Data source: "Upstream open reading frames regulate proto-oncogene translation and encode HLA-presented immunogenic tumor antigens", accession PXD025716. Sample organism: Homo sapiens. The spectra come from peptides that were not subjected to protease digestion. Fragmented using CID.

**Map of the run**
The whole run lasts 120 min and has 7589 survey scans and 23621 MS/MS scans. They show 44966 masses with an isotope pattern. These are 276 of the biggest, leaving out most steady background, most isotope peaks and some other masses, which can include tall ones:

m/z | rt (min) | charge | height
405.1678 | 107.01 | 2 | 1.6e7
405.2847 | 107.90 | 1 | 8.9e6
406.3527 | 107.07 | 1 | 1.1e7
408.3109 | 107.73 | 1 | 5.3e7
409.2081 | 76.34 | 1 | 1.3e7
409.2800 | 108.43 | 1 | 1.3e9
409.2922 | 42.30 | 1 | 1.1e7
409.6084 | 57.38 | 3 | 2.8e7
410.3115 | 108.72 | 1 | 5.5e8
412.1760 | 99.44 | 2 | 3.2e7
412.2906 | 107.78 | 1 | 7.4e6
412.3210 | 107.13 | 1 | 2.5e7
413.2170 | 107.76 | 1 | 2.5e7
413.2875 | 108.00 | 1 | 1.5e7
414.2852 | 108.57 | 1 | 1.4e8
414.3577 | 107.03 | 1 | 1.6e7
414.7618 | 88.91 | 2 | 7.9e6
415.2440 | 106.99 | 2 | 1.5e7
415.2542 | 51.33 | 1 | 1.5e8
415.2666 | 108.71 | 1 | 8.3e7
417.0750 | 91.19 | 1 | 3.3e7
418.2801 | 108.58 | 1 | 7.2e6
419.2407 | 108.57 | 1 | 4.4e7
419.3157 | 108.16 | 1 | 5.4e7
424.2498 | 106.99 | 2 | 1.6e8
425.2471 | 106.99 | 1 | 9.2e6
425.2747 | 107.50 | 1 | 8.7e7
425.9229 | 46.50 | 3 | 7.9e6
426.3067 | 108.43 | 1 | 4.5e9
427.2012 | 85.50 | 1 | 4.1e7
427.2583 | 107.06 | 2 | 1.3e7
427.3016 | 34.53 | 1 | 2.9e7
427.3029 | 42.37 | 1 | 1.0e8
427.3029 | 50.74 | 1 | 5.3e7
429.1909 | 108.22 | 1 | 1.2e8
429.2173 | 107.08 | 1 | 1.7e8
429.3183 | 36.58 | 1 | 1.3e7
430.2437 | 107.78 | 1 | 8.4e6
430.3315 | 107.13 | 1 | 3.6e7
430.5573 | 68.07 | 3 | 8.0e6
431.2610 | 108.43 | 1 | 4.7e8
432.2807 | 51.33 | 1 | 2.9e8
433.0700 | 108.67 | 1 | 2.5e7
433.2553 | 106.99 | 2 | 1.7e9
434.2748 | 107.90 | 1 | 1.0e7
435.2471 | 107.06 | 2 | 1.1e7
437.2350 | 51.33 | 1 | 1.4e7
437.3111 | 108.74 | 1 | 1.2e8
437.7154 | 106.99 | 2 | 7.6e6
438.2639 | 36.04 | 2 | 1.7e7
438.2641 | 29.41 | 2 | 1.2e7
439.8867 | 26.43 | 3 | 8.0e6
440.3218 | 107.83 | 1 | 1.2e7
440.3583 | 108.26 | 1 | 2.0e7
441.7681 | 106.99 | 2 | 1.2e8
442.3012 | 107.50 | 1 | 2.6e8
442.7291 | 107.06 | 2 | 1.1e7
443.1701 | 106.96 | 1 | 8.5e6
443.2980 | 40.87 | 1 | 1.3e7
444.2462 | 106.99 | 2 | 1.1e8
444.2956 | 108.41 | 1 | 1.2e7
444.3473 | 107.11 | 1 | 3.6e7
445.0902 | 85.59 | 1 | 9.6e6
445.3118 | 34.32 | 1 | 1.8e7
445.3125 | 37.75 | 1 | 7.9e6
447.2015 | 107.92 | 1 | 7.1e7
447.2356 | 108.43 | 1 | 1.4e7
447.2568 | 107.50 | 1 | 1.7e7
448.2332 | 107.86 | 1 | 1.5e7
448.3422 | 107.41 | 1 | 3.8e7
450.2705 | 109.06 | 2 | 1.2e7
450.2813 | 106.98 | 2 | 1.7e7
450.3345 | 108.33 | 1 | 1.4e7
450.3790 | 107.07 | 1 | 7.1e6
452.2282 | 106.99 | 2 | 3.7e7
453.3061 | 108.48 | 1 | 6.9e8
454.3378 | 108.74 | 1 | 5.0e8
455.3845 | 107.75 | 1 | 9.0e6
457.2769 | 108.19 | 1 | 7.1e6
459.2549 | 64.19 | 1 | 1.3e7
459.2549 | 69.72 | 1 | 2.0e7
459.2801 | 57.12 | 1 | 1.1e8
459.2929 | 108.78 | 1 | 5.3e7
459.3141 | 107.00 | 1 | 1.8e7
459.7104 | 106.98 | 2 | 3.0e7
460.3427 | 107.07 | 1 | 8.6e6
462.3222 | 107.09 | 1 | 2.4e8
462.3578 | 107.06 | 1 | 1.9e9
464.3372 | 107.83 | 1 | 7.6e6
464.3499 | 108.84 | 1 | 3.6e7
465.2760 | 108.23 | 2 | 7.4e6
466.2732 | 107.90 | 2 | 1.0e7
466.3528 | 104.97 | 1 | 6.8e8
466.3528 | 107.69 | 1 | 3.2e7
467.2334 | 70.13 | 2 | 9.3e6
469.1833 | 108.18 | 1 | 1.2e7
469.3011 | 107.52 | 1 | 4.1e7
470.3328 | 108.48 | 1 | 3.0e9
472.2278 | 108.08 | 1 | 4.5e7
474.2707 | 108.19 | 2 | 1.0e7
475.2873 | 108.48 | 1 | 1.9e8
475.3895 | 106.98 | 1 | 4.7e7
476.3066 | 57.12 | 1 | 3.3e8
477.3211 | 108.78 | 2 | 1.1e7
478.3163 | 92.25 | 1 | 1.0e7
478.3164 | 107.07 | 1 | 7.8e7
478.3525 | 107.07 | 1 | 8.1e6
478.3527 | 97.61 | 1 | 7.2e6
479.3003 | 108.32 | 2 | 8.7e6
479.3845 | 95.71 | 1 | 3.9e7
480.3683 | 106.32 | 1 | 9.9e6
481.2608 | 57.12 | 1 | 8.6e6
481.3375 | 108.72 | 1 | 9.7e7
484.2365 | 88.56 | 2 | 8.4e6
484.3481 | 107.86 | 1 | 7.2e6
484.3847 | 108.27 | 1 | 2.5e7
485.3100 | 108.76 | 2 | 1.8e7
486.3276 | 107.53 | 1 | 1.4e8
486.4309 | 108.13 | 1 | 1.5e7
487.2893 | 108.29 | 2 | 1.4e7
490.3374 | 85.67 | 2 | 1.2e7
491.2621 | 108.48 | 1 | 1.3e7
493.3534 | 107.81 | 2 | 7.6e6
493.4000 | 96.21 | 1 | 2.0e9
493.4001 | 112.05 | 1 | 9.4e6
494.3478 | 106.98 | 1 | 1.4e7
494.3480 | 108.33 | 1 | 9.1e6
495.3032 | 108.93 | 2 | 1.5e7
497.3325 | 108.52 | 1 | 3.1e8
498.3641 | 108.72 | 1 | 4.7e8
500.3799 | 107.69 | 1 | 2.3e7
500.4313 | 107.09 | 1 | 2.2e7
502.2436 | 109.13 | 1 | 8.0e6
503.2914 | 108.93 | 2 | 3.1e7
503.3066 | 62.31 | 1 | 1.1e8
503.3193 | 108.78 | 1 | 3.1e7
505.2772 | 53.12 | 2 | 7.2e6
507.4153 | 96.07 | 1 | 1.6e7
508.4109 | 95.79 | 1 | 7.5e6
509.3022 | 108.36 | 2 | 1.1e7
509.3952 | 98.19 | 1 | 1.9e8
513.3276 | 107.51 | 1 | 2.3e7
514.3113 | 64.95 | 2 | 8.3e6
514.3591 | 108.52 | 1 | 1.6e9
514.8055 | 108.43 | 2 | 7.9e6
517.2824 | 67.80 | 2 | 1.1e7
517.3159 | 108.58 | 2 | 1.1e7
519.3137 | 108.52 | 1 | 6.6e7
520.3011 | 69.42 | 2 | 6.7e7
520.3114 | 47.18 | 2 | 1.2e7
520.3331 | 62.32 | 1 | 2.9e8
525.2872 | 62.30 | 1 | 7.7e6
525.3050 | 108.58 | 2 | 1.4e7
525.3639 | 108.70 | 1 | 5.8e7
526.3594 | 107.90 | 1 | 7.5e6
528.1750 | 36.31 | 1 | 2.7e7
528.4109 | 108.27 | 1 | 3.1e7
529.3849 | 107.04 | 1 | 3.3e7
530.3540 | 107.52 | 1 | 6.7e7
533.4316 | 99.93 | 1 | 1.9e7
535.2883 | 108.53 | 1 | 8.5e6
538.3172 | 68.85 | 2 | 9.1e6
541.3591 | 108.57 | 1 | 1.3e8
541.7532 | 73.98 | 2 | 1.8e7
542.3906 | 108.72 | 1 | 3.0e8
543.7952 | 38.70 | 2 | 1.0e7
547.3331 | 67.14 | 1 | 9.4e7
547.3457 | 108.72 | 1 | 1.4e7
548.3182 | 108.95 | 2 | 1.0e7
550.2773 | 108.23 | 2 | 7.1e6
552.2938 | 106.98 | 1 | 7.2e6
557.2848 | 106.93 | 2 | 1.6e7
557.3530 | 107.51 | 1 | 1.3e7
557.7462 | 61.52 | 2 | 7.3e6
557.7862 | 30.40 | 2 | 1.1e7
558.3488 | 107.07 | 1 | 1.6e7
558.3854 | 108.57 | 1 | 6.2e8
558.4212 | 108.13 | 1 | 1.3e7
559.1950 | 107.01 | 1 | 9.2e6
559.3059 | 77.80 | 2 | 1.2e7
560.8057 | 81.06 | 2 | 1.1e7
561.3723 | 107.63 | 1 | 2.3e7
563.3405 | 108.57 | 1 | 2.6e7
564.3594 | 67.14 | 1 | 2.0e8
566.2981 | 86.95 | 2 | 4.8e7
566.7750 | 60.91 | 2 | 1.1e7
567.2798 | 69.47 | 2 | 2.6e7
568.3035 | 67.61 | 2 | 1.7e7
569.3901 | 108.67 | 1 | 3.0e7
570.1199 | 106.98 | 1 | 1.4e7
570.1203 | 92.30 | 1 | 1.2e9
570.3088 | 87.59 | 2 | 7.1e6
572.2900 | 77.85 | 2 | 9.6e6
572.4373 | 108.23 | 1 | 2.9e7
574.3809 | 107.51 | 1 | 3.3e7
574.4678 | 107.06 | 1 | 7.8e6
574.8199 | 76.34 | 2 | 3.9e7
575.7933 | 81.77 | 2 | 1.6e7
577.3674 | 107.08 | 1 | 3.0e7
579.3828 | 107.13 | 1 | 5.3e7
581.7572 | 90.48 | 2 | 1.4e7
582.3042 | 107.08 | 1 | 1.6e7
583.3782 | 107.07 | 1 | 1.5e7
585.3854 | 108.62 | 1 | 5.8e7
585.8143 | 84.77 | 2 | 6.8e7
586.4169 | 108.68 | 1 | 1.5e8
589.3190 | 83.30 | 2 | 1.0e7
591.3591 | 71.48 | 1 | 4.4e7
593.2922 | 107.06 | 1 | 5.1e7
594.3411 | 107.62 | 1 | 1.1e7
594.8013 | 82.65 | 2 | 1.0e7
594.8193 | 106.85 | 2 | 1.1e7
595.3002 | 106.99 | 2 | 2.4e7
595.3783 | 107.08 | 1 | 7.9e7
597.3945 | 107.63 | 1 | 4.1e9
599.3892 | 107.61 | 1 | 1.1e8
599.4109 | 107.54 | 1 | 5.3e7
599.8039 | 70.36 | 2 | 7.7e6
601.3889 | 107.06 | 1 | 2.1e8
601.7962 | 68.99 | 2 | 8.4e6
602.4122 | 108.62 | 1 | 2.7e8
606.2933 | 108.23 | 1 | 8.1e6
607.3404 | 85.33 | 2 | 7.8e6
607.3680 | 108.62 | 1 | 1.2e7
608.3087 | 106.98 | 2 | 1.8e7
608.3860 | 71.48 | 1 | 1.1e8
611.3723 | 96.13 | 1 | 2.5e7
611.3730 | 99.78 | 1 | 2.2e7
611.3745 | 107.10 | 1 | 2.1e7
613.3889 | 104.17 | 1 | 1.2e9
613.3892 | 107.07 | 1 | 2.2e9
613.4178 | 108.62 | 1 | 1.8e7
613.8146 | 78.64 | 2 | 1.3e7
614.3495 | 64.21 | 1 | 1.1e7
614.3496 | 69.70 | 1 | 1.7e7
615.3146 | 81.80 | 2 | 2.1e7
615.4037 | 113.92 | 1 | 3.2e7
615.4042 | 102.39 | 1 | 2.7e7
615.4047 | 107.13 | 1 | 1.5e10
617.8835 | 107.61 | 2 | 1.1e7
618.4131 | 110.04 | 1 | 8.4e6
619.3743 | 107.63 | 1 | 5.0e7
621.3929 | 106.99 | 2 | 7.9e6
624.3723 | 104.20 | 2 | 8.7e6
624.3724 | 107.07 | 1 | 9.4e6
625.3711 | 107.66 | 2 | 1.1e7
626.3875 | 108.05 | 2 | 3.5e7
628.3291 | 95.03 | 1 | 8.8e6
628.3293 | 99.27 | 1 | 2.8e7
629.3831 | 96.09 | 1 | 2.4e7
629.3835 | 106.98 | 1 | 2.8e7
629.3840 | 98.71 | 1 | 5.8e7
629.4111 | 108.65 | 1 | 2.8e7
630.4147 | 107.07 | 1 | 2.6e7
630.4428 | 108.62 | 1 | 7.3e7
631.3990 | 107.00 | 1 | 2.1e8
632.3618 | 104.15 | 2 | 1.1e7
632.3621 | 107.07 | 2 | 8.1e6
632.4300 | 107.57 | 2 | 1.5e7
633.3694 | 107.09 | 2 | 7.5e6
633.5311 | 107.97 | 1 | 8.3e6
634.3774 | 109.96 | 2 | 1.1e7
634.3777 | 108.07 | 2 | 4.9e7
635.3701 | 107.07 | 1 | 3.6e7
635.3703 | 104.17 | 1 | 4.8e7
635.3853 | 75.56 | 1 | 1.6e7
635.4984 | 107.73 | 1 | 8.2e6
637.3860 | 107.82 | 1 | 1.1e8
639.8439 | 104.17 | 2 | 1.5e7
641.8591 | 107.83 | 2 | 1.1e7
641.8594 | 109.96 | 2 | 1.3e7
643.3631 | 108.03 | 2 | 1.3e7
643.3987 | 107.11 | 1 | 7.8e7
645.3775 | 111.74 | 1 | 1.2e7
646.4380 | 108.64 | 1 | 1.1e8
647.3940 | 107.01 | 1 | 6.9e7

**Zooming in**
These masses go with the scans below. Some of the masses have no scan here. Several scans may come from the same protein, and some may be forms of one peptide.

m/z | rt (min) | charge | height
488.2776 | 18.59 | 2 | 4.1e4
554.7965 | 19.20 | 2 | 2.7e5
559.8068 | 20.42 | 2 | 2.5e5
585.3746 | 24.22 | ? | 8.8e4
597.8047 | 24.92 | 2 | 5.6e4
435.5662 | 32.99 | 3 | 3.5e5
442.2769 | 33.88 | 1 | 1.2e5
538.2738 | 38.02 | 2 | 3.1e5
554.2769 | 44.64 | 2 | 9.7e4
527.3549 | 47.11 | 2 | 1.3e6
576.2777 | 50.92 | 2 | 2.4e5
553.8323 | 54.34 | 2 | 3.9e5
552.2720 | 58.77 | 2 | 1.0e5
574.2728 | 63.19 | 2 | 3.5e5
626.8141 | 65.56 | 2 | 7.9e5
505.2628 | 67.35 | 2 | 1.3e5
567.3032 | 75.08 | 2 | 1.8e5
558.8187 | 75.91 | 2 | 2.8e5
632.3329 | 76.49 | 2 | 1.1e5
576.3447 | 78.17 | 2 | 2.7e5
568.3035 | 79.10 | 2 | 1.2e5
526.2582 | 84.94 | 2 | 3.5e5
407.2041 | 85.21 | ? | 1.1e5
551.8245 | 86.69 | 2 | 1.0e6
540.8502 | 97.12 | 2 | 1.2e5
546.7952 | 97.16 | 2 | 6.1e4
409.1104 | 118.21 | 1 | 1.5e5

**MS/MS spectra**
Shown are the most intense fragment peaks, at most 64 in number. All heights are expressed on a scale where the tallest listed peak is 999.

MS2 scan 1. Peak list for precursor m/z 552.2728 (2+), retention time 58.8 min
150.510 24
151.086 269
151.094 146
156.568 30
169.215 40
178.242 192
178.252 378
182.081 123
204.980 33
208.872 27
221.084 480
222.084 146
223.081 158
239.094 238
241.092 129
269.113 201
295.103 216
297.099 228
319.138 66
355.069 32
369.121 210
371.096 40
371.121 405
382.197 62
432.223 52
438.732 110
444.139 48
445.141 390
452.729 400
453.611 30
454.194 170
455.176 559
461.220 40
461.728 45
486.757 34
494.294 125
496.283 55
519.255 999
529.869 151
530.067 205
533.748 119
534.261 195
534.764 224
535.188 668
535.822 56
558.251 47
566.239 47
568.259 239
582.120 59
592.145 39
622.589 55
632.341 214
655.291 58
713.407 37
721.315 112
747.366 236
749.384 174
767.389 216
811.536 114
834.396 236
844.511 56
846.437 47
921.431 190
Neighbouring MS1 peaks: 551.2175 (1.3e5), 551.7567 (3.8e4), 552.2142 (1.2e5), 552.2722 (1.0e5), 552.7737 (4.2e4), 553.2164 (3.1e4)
Annotated peaks: 182.08 is y1+, 382.20 is y3+, 519.26 is y4+, 632.34 is y5+, 747.37 is y6+, 454.19 is b4-H2O+, 455.18 is b4-NH3+, 568.26 is b5-NH3+, 452.73 is b8-H2O++
Peptide call: NEIDIHSIY
Probability correct: 90%
Source protein: Ferroxidase HEPHL1 (HEPHL1, Q6MZM0)

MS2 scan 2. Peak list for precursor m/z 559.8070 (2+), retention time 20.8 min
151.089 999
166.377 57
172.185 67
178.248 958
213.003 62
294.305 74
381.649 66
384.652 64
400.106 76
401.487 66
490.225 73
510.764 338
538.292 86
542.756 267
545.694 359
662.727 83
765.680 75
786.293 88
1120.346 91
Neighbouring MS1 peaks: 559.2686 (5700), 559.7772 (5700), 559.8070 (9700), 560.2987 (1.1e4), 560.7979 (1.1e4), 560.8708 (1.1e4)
Annotated peaks: none
Peptide call: not identified

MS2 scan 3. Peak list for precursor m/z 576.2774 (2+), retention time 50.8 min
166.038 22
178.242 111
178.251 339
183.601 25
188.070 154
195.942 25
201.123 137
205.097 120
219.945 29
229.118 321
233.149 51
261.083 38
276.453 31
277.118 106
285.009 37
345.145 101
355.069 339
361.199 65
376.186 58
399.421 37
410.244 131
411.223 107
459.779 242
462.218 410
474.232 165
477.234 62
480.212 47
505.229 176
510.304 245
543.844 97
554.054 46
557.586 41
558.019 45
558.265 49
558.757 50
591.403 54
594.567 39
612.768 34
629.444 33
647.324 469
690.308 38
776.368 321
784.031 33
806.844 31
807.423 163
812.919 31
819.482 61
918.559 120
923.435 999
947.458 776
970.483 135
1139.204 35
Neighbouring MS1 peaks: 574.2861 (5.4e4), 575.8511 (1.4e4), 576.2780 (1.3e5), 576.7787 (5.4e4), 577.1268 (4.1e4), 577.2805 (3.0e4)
Annotated peaks: 205.10 is y1+, 361.20 is y2+, 647.32 is y5+, 776.37 is y6+, 923.44 is y7+, 462.22 is y7++, 229.12 is b2+, 376.19 is b3+, 505.23 is b4+, 690.31 is b6+, 947.46 is b8+, 474.23 is b8++, 201.12 is a2+, 477.23 is a4+, 277.12 is internal EF
Peptide call: VEFEGQTRW
Probability correct: 99%
Source protein: Vacuolar protein sorting-associated protein 8 homolog (VPS8, Q8N3P4)

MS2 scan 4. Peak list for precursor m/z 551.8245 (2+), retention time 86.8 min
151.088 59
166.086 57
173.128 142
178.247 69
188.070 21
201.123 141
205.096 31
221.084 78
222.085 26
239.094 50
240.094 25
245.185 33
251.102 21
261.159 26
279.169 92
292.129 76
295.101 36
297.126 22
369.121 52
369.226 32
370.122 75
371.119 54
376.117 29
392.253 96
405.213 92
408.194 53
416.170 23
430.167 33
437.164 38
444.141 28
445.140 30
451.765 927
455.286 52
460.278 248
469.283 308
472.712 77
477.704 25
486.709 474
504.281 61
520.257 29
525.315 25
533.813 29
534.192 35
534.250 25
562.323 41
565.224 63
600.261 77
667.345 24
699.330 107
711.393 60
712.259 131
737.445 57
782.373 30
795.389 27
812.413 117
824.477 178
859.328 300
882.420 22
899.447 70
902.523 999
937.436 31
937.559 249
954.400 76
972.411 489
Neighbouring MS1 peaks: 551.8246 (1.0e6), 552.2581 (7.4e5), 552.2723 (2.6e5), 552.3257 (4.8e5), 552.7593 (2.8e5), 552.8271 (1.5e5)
Annotated peaks: 166.09 is y1+, 279.17 is y2+, 392.25 is y3+, 902.52 is y7+, 451.77 is y7++, 201.12 is b2+, 525.32 is b5+, 711.39 is b6+, 824.48 is b7+, 937.56 is b8+, 469.28 is b8++, 261.16 is y2-H2O+, 460.28 is b8-H2O++, 173.13 is a2+, 737.45 is internal PRAWLL
Peptide call: TVPRAWLLF
Probability correct: 99%
Source protein: Platelet glycoprotein Ib alpha chain (GP1BA, P07359)
Probable second peptide in the scan: SYADQM(+15.99)FLL, 2+, precursor 552.26. Ions: 245.19 is y2+, 251.10 is b2+, 437.16 is b4+, 565.22 is b5+, 667.35 is y5+, 712.26 is b6+, 782.37 is y6+, 859.33 is b7+, 972.41 is b8+

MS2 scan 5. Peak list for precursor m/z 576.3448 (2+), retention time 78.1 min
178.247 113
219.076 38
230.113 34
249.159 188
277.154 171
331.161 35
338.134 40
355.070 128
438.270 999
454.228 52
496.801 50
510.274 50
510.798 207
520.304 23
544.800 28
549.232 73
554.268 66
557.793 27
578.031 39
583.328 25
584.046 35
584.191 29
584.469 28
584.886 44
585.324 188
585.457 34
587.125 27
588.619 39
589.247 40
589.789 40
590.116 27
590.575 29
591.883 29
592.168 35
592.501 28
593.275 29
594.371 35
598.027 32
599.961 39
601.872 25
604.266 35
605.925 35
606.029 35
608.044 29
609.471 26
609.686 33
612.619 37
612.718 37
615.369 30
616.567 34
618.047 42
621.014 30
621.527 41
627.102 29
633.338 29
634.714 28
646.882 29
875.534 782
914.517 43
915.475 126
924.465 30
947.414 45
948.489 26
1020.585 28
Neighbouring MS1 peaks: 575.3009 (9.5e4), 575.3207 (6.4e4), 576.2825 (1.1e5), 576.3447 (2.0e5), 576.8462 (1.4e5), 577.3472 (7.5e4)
Annotated peaks: 875.53 is y7+, 438.27 is y7++, 277.15 is b2+, 1020.59 is b8+, 510.80 is b8++, 249.16 is a2+
Peptide call: IYPYIRTLL
Probability correct: 80%
Source protein: Vacuolar protein sorting-associated protein 8 homolog (VPS8, Q8N3P4), if the peptide is right

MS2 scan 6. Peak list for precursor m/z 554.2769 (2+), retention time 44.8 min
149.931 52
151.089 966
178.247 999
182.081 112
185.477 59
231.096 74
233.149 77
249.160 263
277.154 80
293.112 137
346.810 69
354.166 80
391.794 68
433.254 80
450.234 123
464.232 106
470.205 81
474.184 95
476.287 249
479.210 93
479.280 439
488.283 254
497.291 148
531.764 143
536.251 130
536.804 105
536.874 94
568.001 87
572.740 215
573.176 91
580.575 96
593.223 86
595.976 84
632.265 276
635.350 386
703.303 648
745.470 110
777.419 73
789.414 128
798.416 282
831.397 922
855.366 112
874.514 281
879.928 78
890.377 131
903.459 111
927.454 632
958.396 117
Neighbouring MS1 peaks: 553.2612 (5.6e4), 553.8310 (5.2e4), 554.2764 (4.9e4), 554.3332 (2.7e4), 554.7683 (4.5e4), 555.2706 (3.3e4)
Annotated peaks: 632.27 is y5+, 703.30 is y6+, 831.40 is y7+, 277.15 is b2+, 476.29 is b4+, 789.41 is b7+, 903.46 is b8+, 249.16 is a2+
Peptide call: IYKAPSENW
Probability correct: 99%
Source protein: DNA (cytosine-5)-methyltransferase 1 (DNMT1, P26358)

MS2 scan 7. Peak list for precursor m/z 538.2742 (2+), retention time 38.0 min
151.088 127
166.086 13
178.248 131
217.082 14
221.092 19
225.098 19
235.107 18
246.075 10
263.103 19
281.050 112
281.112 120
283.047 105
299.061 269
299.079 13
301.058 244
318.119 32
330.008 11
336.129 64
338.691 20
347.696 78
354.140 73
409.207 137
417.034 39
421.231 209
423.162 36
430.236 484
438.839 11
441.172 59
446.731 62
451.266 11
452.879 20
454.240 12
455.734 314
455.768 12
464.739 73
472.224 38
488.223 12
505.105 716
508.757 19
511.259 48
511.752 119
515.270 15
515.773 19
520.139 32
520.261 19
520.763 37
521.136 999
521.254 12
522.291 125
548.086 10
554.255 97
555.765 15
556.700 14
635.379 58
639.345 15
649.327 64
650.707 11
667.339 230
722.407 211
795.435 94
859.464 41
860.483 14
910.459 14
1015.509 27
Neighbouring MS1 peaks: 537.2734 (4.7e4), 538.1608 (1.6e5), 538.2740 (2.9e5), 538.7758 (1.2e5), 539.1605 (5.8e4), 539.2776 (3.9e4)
Annotated peaks: 166.09 is y1+, 281.11 is y2+, 409.21 is y3+, 522.29 is y4+, 635.38 is y5+, 722.41 is y6+, 859.46 is y7+, 430.24 is y7++, 217.08 is b2+, 354.14 is b3+, 441.17 is b4+, 221.09 is b4++, 554.26 is b5+, 667.34 is b6+, 795.44 is b7+, 910.46 is b8+, 455.73 is b8++, 263.10 is y2-H2O+, 421.23 is y7-H2O++, 336.13 is b3-H2O+, 423.16 is b4-H2O+, 649.33 is b6-H2O+, 446.73 is b8-H2O++, 639.35 is a6+, 225.10 is internal HS, 451.27 is internal HSII
Peptide call: SEHSIIKDF
Probability correct: 99%
Source protein: DNA replication licensing factor MCM5 (MCM5, P33992)

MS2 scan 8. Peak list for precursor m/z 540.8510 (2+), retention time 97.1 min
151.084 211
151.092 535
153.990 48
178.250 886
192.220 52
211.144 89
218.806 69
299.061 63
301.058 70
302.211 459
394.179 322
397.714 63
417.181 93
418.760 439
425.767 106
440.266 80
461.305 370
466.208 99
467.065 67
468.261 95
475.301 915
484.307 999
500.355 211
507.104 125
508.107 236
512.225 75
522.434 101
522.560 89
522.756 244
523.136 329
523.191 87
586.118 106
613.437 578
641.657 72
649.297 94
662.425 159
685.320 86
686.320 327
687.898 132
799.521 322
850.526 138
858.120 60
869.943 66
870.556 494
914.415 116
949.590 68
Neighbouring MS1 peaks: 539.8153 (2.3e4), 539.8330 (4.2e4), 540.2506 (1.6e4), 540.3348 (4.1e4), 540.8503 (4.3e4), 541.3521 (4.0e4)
Annotated peaks: 500.36 is y4+, 613.44 is y5+, 799.52 is y6+, 870.56 is y7+, 484.31 is y8++, 211.14 is b2+, 468.26 is b4+, 850.53 is b7+, 425.77 is b7++, 949.59 is b8+, 475.30 is b8++, 440.27 is a4+
Peptide call: LPAWIRIVL
Probability correct: 99%
Source protein: Focadhesin (FOCAD, Q5VW36)

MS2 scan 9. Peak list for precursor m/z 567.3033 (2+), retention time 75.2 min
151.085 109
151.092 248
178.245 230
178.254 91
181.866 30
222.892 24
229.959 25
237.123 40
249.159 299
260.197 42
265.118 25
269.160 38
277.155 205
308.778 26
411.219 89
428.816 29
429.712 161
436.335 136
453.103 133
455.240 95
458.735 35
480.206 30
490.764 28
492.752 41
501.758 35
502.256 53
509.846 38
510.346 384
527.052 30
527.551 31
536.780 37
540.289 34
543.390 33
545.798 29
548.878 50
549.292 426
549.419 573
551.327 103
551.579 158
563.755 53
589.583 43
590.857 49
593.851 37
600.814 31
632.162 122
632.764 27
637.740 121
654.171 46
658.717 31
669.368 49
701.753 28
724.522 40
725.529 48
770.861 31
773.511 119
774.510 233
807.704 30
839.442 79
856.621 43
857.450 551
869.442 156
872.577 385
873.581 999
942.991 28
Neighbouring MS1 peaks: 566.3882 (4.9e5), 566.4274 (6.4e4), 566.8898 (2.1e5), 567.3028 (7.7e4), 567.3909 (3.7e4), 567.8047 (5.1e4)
Annotated peaks: 269.16 is y2+, 455.24 is y3+, 669.37 is y5+, 857.45 is y7+, 277.16 is b2+, 501.76 is b8++, 839.44 is y7-H2O+, 492.75 is b8-H2O++, 249.16 is a2+
Peptide call: IYSTTLWHL
Probability correct: 99%
Source protein: Cell division cycle protein 27 homolog (CDC27, P30260)

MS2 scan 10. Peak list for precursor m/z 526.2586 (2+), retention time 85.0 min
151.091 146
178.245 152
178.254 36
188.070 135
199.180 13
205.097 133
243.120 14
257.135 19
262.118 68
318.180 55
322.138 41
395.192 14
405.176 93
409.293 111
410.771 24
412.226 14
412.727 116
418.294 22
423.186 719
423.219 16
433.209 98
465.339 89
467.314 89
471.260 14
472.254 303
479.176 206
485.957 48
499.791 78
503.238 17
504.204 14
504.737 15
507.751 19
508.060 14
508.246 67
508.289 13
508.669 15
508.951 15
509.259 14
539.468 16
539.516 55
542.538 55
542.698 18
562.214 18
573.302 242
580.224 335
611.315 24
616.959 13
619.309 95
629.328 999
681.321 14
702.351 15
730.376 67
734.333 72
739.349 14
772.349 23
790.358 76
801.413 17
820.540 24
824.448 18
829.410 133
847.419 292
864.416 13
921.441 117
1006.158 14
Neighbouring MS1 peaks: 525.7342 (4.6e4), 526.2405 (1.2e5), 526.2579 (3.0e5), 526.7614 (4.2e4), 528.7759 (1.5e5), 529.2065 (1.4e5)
Annotated peaks: 205.10 is y1+, 318.18 is y2+, 433.21 is y3+, 629.33 is y5+, 730.38 is y6+, 801.41 is y7+, 322.14 is b3+, 423.19 is b4+, 619.31 is b6+, 734.33 is b7+, 847.42 is b8+, 611.32 is y5-H2O+, 405.18 is b4-H2O+, 829.41 is b8-H2O+, 395.19 is a4+
Peptide call: SYATPVDLW
Probability correct: 99%
Source protein: Cyclin-dependent kinase 6 (CDK6, Q00534)

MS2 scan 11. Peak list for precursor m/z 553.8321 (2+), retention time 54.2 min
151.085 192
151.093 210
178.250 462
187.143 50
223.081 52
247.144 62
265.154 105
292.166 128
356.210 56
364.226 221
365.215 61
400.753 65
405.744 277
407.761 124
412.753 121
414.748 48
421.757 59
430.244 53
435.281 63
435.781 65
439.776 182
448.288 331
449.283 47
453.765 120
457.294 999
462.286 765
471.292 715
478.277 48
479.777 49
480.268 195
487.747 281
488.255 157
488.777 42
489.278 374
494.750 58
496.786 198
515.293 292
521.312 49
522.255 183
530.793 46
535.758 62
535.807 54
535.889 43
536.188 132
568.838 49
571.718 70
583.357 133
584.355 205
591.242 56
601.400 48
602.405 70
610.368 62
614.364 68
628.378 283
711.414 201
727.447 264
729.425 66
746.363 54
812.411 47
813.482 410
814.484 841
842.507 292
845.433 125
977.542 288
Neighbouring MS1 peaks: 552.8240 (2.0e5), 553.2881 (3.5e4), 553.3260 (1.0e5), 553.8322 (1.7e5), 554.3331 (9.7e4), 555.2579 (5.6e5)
Annotated peaks: 265.15 is y2+, 515.29 is b4+, 628.38 is b5+, 729.43 is b6+, 365.22 is b6++, 842.51 is b7+, 421.76 is b7++, 471.29 is b8++, 247.14 is y2-H2O+, 610.37 is b5-H2O+, 711.41 is b6-H2O+, 356.21 is b6-H2O++, 412.75 is b7-H2O++, 462.29 is b8-H2O++
Peptide call: RETKLTLVF
Probability correct: 99%
Source protein: Cyclin-dependent kinase 6 (CDK6, Q00534)

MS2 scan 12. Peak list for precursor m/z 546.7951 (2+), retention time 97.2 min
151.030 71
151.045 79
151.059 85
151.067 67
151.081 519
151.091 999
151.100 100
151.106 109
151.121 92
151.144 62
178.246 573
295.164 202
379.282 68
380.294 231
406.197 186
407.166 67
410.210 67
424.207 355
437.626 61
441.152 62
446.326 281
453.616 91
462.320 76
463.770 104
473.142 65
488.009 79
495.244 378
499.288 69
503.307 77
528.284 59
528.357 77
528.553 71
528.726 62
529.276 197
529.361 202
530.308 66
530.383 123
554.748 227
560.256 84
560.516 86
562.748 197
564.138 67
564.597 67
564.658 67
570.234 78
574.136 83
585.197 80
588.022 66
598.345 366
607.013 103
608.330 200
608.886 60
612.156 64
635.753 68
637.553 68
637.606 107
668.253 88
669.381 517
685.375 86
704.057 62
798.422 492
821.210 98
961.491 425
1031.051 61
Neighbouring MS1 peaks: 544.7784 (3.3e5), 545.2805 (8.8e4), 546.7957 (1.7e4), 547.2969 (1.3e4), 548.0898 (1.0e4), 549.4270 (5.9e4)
Annotated peaks: 295.16 is y2+, 424.21 is y3+, 495.24 is y4+, 608.33 is y5+, 598.35 is b5+, 669.38 is b6+, 798.42 is b7+, 961.49 is b8+, 406.20 is y3-H2O+
Peptide call: EEIIIAEYL
Probability correct: 99%
Source protein: NEDD8 ultimate buster 1 (NUB1, Q9Y5A7)

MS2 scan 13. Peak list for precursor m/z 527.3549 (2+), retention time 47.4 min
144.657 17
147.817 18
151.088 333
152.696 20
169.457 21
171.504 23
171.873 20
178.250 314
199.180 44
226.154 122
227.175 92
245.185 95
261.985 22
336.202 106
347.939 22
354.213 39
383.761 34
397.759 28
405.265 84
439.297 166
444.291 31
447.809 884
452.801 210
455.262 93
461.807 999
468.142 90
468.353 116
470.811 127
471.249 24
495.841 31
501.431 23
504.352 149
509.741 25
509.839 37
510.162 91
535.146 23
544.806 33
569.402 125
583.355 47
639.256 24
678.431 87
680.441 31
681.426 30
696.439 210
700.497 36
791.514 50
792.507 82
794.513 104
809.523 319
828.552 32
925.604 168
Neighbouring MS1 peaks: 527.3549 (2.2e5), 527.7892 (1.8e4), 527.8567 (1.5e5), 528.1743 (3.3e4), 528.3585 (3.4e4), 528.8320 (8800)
Annotated peaks: 245.19 is y2+, 700.50 is y6+, 828.55 is y7+, 925.60 is y8+, 226.15 is b2+, 354.21 is b3+, 455.26 is b4+, 583.36 is b5+, 696.44 is b6+, 809.52 is b7+, 405.27 is b7++, 461.81 is b8++, 227.18 is y2-H2O+, 336.20 is b3-H2O+, 678.43 is b6-H2O+, 791.51 is b7-H2O+, 452.80 is b8-H2O++, 468.35 is internal KLLI, 681.43 is internal PQTKLL
Peptide call: KPQTKLLIL
Probability correct: 99%
Source protein: Transcription factor 12 (TCF12, Q99081) (or a close relative)

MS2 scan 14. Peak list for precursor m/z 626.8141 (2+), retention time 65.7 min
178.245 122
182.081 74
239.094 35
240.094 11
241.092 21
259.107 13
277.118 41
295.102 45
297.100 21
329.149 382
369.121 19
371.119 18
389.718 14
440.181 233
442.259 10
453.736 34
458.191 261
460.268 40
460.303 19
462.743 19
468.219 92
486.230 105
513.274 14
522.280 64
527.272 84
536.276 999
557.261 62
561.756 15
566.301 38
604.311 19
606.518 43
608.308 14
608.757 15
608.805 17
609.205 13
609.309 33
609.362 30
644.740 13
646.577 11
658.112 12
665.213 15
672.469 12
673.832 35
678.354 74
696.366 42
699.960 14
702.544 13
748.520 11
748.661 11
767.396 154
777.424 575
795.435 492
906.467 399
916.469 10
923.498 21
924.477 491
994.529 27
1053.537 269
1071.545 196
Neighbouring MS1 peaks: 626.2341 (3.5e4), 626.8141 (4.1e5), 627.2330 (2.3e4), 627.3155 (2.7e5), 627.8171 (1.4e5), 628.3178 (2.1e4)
Annotated peaks: 182.08 is y1+, 329.15 is y2+, 458.19 is y3+, 557.26 is y4+, 767.40 is y6+, 923.50 is y7+, 994.53 is y8+, 486.23 is b4+, 696.37 is b6+, 795.44 is b7+, 924.48 is b8+, 462.74 is b8++, 1071.55 is b9+, 536.28 is b9++, 440.18 is y3-H2O+, 468.22 is b4-H2O+, 678.35 is b6-H2O+, 777.42 is b7-H2O+, 906.47 is b8-H2O+, 453.74 is b8-H2O++, 1053.54 is b9-H2O+, 527.27 is b9-H2O++, 259.11 is internal EF-H2O, 277.12 is internal EF
Peptide call: EEARPLVEFY
Probability correct: 99%
Source protein: Beta-adrenergic receptor kinase 1 (GRK2, P25098)

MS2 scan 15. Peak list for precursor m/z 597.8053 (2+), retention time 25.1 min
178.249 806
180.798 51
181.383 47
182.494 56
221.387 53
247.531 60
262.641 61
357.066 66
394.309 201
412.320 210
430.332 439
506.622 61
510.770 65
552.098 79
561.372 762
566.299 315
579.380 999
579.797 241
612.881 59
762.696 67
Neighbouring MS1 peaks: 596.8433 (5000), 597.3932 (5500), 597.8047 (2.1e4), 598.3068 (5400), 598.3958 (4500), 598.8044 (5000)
Annotated peaks: none
Peptide call: no confident match

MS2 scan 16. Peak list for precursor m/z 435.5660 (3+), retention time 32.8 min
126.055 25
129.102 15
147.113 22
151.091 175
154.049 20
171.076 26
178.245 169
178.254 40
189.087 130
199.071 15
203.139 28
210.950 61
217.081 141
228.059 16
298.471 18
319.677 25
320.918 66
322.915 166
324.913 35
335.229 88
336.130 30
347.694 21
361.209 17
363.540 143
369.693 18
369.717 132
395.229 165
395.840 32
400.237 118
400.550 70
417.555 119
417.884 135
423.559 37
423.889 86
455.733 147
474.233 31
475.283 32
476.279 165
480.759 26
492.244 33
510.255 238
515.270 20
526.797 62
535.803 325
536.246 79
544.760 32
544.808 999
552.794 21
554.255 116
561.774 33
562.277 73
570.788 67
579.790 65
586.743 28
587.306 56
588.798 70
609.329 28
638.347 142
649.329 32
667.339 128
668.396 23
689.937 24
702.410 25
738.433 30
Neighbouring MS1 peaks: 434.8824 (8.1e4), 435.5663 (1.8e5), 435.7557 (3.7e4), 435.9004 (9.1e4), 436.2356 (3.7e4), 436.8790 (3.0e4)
Relative to scan 7, the neutral mass is about 229.14 Da heavier. Recurring here: that scan's b2+, b5+, b6+ and b8++. Moved by the same mass, divided by the ion's charge: scan 7's y1+ to 395.23 (y3+ here), y2+ to 510.26 (y4+ here), y3+ to 638.35 (y5+ here), y7++ to 544.81 (y9++ here).
Annotated peaks: 147.11 is y1+, 395.23 is y3+, 510.26 is y4+, 638.35 is y5+, 319.68 is y5++, 476.28 is y8++, 544.81 is y9++, 363.54 is y9+++, 609.33 is y10++, 217.08 is b2+, 554.26 is b5+, 667.34 is b6+, 455.73 is b8++, 579.79 is b10++, 129.10 is y1-H2O+, 492.24 is y4-H2O+, 535.80 is y9-H2O++, 199.07 is b2-H2O+, 336.13 is b3-H2O+, 536.25 is b5-H2O+, 649.33 is b6-H2O+, 570.79 is b10-H2O++, 189.09 is a2+
Peptide call: SEHSIIKDFTK
Probability correct: 99%
Source protein: DNA replication licensing factor MCM5 (MCM5, P33992)

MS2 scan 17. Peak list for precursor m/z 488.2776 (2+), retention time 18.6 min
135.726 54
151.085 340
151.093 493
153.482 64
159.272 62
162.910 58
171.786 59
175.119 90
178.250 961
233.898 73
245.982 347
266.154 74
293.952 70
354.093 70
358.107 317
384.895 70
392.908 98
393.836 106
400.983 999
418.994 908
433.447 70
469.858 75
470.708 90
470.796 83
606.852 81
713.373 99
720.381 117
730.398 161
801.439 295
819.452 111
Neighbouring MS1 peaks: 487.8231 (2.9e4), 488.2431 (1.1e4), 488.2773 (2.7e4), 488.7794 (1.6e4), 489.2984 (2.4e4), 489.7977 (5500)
Annotated peaks: 175.12 is y1+, 720.38 is y7+, 819.45 is y8+, 730.40 is b7+, 801.44 is b8+, 713.37 is b7-NH3+
Peptide call: RVNAAFAAR
Probability correct: 90%
Source protein: Protein KRI1 homolog (KRI1, Q8N9T8)

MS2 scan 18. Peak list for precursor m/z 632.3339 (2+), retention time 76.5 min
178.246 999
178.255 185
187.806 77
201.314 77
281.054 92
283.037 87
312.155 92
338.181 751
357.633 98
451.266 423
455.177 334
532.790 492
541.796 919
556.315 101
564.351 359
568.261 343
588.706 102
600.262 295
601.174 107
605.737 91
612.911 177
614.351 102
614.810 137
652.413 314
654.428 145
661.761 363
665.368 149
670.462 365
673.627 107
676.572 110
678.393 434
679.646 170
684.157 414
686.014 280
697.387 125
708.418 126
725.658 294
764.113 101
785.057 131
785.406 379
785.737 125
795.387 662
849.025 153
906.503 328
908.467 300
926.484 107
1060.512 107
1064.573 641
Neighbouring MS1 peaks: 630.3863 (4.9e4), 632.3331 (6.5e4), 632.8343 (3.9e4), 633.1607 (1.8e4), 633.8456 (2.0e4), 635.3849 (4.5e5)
Annotated peaks: 338.18 is y2+, 451.27 is y3+, 564.35 is y4+, 678.39 is y5+, 906.50 is y7+, 926.48 is b8+, 541.80 is b9++, 455.18 is b4-H2O+, 568.26 is b5-H2O+, 795.39 is b7-H2O+, 908.47 is b8-H2O+, 1064.57 is b9-H2O+, 532.79 is b9-H2O++
Peptide call: EEVDLNLLRY
Probability correct: 99%
Source protein: FRAS1-related extracellular matrix protein 1 (FREM1, Q5H8C1)

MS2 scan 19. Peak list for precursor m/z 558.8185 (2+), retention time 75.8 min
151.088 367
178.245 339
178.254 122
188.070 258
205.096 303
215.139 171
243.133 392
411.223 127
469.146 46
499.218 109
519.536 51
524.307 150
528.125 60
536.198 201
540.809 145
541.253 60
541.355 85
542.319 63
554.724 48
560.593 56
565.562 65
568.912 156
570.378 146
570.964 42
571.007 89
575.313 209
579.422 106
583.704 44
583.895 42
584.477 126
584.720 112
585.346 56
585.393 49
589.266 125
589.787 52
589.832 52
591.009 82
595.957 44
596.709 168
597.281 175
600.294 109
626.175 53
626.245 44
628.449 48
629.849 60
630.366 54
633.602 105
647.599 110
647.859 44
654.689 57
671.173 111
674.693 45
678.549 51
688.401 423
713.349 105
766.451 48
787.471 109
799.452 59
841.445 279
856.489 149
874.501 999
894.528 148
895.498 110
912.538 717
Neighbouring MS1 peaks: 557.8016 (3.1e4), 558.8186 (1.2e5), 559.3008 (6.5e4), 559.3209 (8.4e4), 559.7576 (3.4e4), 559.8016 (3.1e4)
Annotated peaks: 205.10 is y1+, 575.31 is y4+, 688.40 is y5+, 787.47 is y6+, 874.50 is y7+, 243.13 is b2+, 542.32 is b5+, 799.45 is b7+, 912.54 is b8+, 856.49 is y7-H2O+, 411.22 is b4-H2O+, 524.31 is b5-H2O+, 894.53 is b8-H2O+, 215.14 is a2+
Peptide call: IESVIKELW
Probability correct: 99%
Source protein: Terminal nucleotidyltransferase 4B (TENT4B, Q8NDF8)

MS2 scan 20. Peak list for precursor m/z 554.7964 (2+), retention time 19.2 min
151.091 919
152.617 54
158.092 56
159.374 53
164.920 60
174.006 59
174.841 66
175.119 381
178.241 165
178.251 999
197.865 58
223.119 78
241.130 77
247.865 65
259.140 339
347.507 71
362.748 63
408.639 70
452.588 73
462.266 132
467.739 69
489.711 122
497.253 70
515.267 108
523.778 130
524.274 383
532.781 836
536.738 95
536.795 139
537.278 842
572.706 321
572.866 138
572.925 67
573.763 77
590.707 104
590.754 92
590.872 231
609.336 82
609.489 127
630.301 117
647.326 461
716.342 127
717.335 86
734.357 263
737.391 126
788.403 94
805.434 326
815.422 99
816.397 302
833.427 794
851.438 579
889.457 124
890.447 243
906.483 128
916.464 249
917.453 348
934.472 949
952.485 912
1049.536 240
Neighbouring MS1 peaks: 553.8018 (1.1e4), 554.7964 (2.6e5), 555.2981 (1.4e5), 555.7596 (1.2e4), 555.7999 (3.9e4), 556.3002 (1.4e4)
Annotated peaks: 175.12 is y1+, 462.27 is y4+, 609.34 is y5+, 737.39 is y6+, 851.44 is y7+, 952.49 is y8+, 647.33 is b5+, 734.36 is b6+, 833.43 is b7+, 934.47 is b8+, 467.74 is b8++, 158.09 is y1-NH3+, 259.14 is y2-NH3+, 241.13 is b2-NH3+, 630.30 is b5-NH3+, 716.34 is b6-H2O+, 717.34 is b6-NH3+, 815.42 is b7-H2O+, 816.40 is b7-NH3+, 916.46 is b8-H2O+, 917.45 is b8-NH3+, 805.43 is a7+, 906.48 is a8+
Peptide call: RTNQFSVTR
Probability correct: 99%
Source protein: Endoplasmic reticulum-Golgi intermediate compartment protein 3 (ERGIC3, Q9Y282)

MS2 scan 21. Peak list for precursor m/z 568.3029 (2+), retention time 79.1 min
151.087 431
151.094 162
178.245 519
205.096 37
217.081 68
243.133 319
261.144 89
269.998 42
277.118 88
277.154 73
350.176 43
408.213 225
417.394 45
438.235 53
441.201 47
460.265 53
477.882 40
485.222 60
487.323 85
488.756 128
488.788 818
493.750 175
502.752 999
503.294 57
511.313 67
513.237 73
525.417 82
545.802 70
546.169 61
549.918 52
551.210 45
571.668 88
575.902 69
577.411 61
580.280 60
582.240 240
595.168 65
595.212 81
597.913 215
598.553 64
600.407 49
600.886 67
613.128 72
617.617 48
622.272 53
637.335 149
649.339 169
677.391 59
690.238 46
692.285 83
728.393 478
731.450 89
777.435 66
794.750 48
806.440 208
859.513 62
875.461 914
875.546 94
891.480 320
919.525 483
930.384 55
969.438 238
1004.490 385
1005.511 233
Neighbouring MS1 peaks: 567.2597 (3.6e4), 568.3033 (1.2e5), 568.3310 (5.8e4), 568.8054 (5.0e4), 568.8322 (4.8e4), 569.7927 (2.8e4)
Annotated peaks: 261.14 is y2+, 408.21 is y3+, 677.39 is y5+, 806.44 is y6+, 919.53 is y7+, 460.27 is y7++, 217.08 is b2+, 728.39 is b6+, 875.46 is b7+, 438.24 is b7++, 502.75 is b8++, 243.13 is y2-H2O+, 441.20 is b4-H2O+, 493.75 is b8-H2O++, 277.12 is internal FE
Peptide call: SEIERIFEL
Probability correct: 99%
Source protein: Voltage-dependent L-type calcium channel subunit beta-1 (CACNB1, Q02641) (or a close relative)

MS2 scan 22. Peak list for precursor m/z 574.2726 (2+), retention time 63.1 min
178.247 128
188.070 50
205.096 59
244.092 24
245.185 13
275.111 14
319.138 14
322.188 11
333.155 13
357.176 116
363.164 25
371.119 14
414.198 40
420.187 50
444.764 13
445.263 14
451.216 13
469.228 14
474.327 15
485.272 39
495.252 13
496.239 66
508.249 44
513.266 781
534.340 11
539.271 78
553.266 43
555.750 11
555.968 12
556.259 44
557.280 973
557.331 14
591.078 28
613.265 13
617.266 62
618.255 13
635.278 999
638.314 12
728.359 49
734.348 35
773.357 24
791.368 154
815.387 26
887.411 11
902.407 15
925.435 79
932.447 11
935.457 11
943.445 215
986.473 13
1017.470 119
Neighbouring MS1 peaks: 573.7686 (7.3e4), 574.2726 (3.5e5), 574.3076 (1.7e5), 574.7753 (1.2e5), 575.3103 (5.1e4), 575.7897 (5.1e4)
Annotated peaks: 205.10 is y1+, 333.16 is y2+, 420.19 is y3+, 635.28 is y6+, 734.35 is y7+, 791.37 is y8+, 244.09 is b2+, 357.18 is b3+, 414.20 is b4+, 513.27 is b5+, 728.36 is b8+, 815.39 is b9+, 943.45 is b10+, 617.27 is y6-H2O+, 618.26 is y6-NH3+, 773.36 is y8-H2O+, 495.25 is b5-H2O+, 496.24 is b5-NH3+, 553.27 is b6-NH3+, 925.44 is b10-H2O+, 485.27 is a5+
Peptide call: NELGVGGTSQW
Probability correct: 99%
Source protein: Protein transport protein Sec23B (SEC23B, Q15437)

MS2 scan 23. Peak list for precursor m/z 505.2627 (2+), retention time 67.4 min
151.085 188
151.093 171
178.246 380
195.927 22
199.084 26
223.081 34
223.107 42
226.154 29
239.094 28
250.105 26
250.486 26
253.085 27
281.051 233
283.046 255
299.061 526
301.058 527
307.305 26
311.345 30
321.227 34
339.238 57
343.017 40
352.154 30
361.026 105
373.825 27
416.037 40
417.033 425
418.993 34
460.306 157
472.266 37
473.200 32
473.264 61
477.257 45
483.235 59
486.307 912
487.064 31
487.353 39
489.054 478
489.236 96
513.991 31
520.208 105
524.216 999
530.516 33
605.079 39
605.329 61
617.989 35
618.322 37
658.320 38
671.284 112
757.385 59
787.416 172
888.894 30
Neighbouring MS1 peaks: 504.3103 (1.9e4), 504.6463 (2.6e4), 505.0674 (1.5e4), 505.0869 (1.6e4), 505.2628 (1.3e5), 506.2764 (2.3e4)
Annotated peaks: 223.11 is y2+, 524.22 is y5+, 671.28 is y6+, 226.15 is b2+, 339.24 is b3+, 486.31 is b4+, 787.42 is b7+, 321.23 is b3-H2O+, 473.26 is precursor-CH4SO++
Peptide call: KPLFPGM(+15.99)GF
Probability correct: 98%
Source protein: Protein FAM117A (FAM117A, Q9C073)

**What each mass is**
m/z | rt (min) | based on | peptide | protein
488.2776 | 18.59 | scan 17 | RVNAAFAAR | KRI1
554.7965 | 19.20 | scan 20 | RTNQFSVTR | ERGIC3
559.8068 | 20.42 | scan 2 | unlabelled | -
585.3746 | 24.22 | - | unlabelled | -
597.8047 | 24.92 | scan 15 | unlabelled | -
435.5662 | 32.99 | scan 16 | SEHSIIKDFTK | MCM5
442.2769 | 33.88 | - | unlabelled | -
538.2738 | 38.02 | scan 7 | SEHSIIKDF | MCM5
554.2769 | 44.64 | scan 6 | IYKAPSENW | DNMT1
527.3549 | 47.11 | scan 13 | KPQTKLLIL | TCF12 (or a close relative)
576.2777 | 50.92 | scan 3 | VEFEGQTRW | VPS8
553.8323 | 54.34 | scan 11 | RETKLTLVF | CDK6
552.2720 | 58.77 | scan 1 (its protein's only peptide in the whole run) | NEIDIHSIY | HEPHL1 (rests on one peptide)
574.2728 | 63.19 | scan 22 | NELGVGGTSQW | SEC23B
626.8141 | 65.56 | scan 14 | EEARPLVEFY | GRK2
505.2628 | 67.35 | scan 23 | KPLFPGM(+15.99)GF | FAM117A
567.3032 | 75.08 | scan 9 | IYSTTLWHL | CDC27
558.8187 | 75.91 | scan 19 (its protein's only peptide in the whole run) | IESVIKELW | TENT4B (rests on one peptide)
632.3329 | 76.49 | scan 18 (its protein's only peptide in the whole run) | EEVDLNLLRY | FREM1 (rests on one peptide)
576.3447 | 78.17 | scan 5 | IYPYIRTLL (uncertain) | VPS8, if the peptide is right
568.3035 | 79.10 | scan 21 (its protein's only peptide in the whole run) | SEIERIFEL | CACNB1 (or a close relative) (rests on one peptide)
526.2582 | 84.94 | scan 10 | SYATPVDLW | CDK6
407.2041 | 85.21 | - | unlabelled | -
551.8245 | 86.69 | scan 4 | TVPRAWLLF | GP1BA
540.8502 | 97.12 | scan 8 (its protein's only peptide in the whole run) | LPAWIRIVL | FOCAD (rests on one peptide)
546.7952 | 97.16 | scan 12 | EEIIIAEYL | NUB1
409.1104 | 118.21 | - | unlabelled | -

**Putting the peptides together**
- Scans 7 and 16: 2 peptides of DNA replication licensing factor MCM5 (MCM5, P33992). These scans cover residues 690-700 of its 734 residues.
- Scans 10 and 11: 2 peptides of Cyclin-dependent kinase 6 (CDK6, Q00534). These scans cover residues 90-98 and 195-203 of its 326 residues.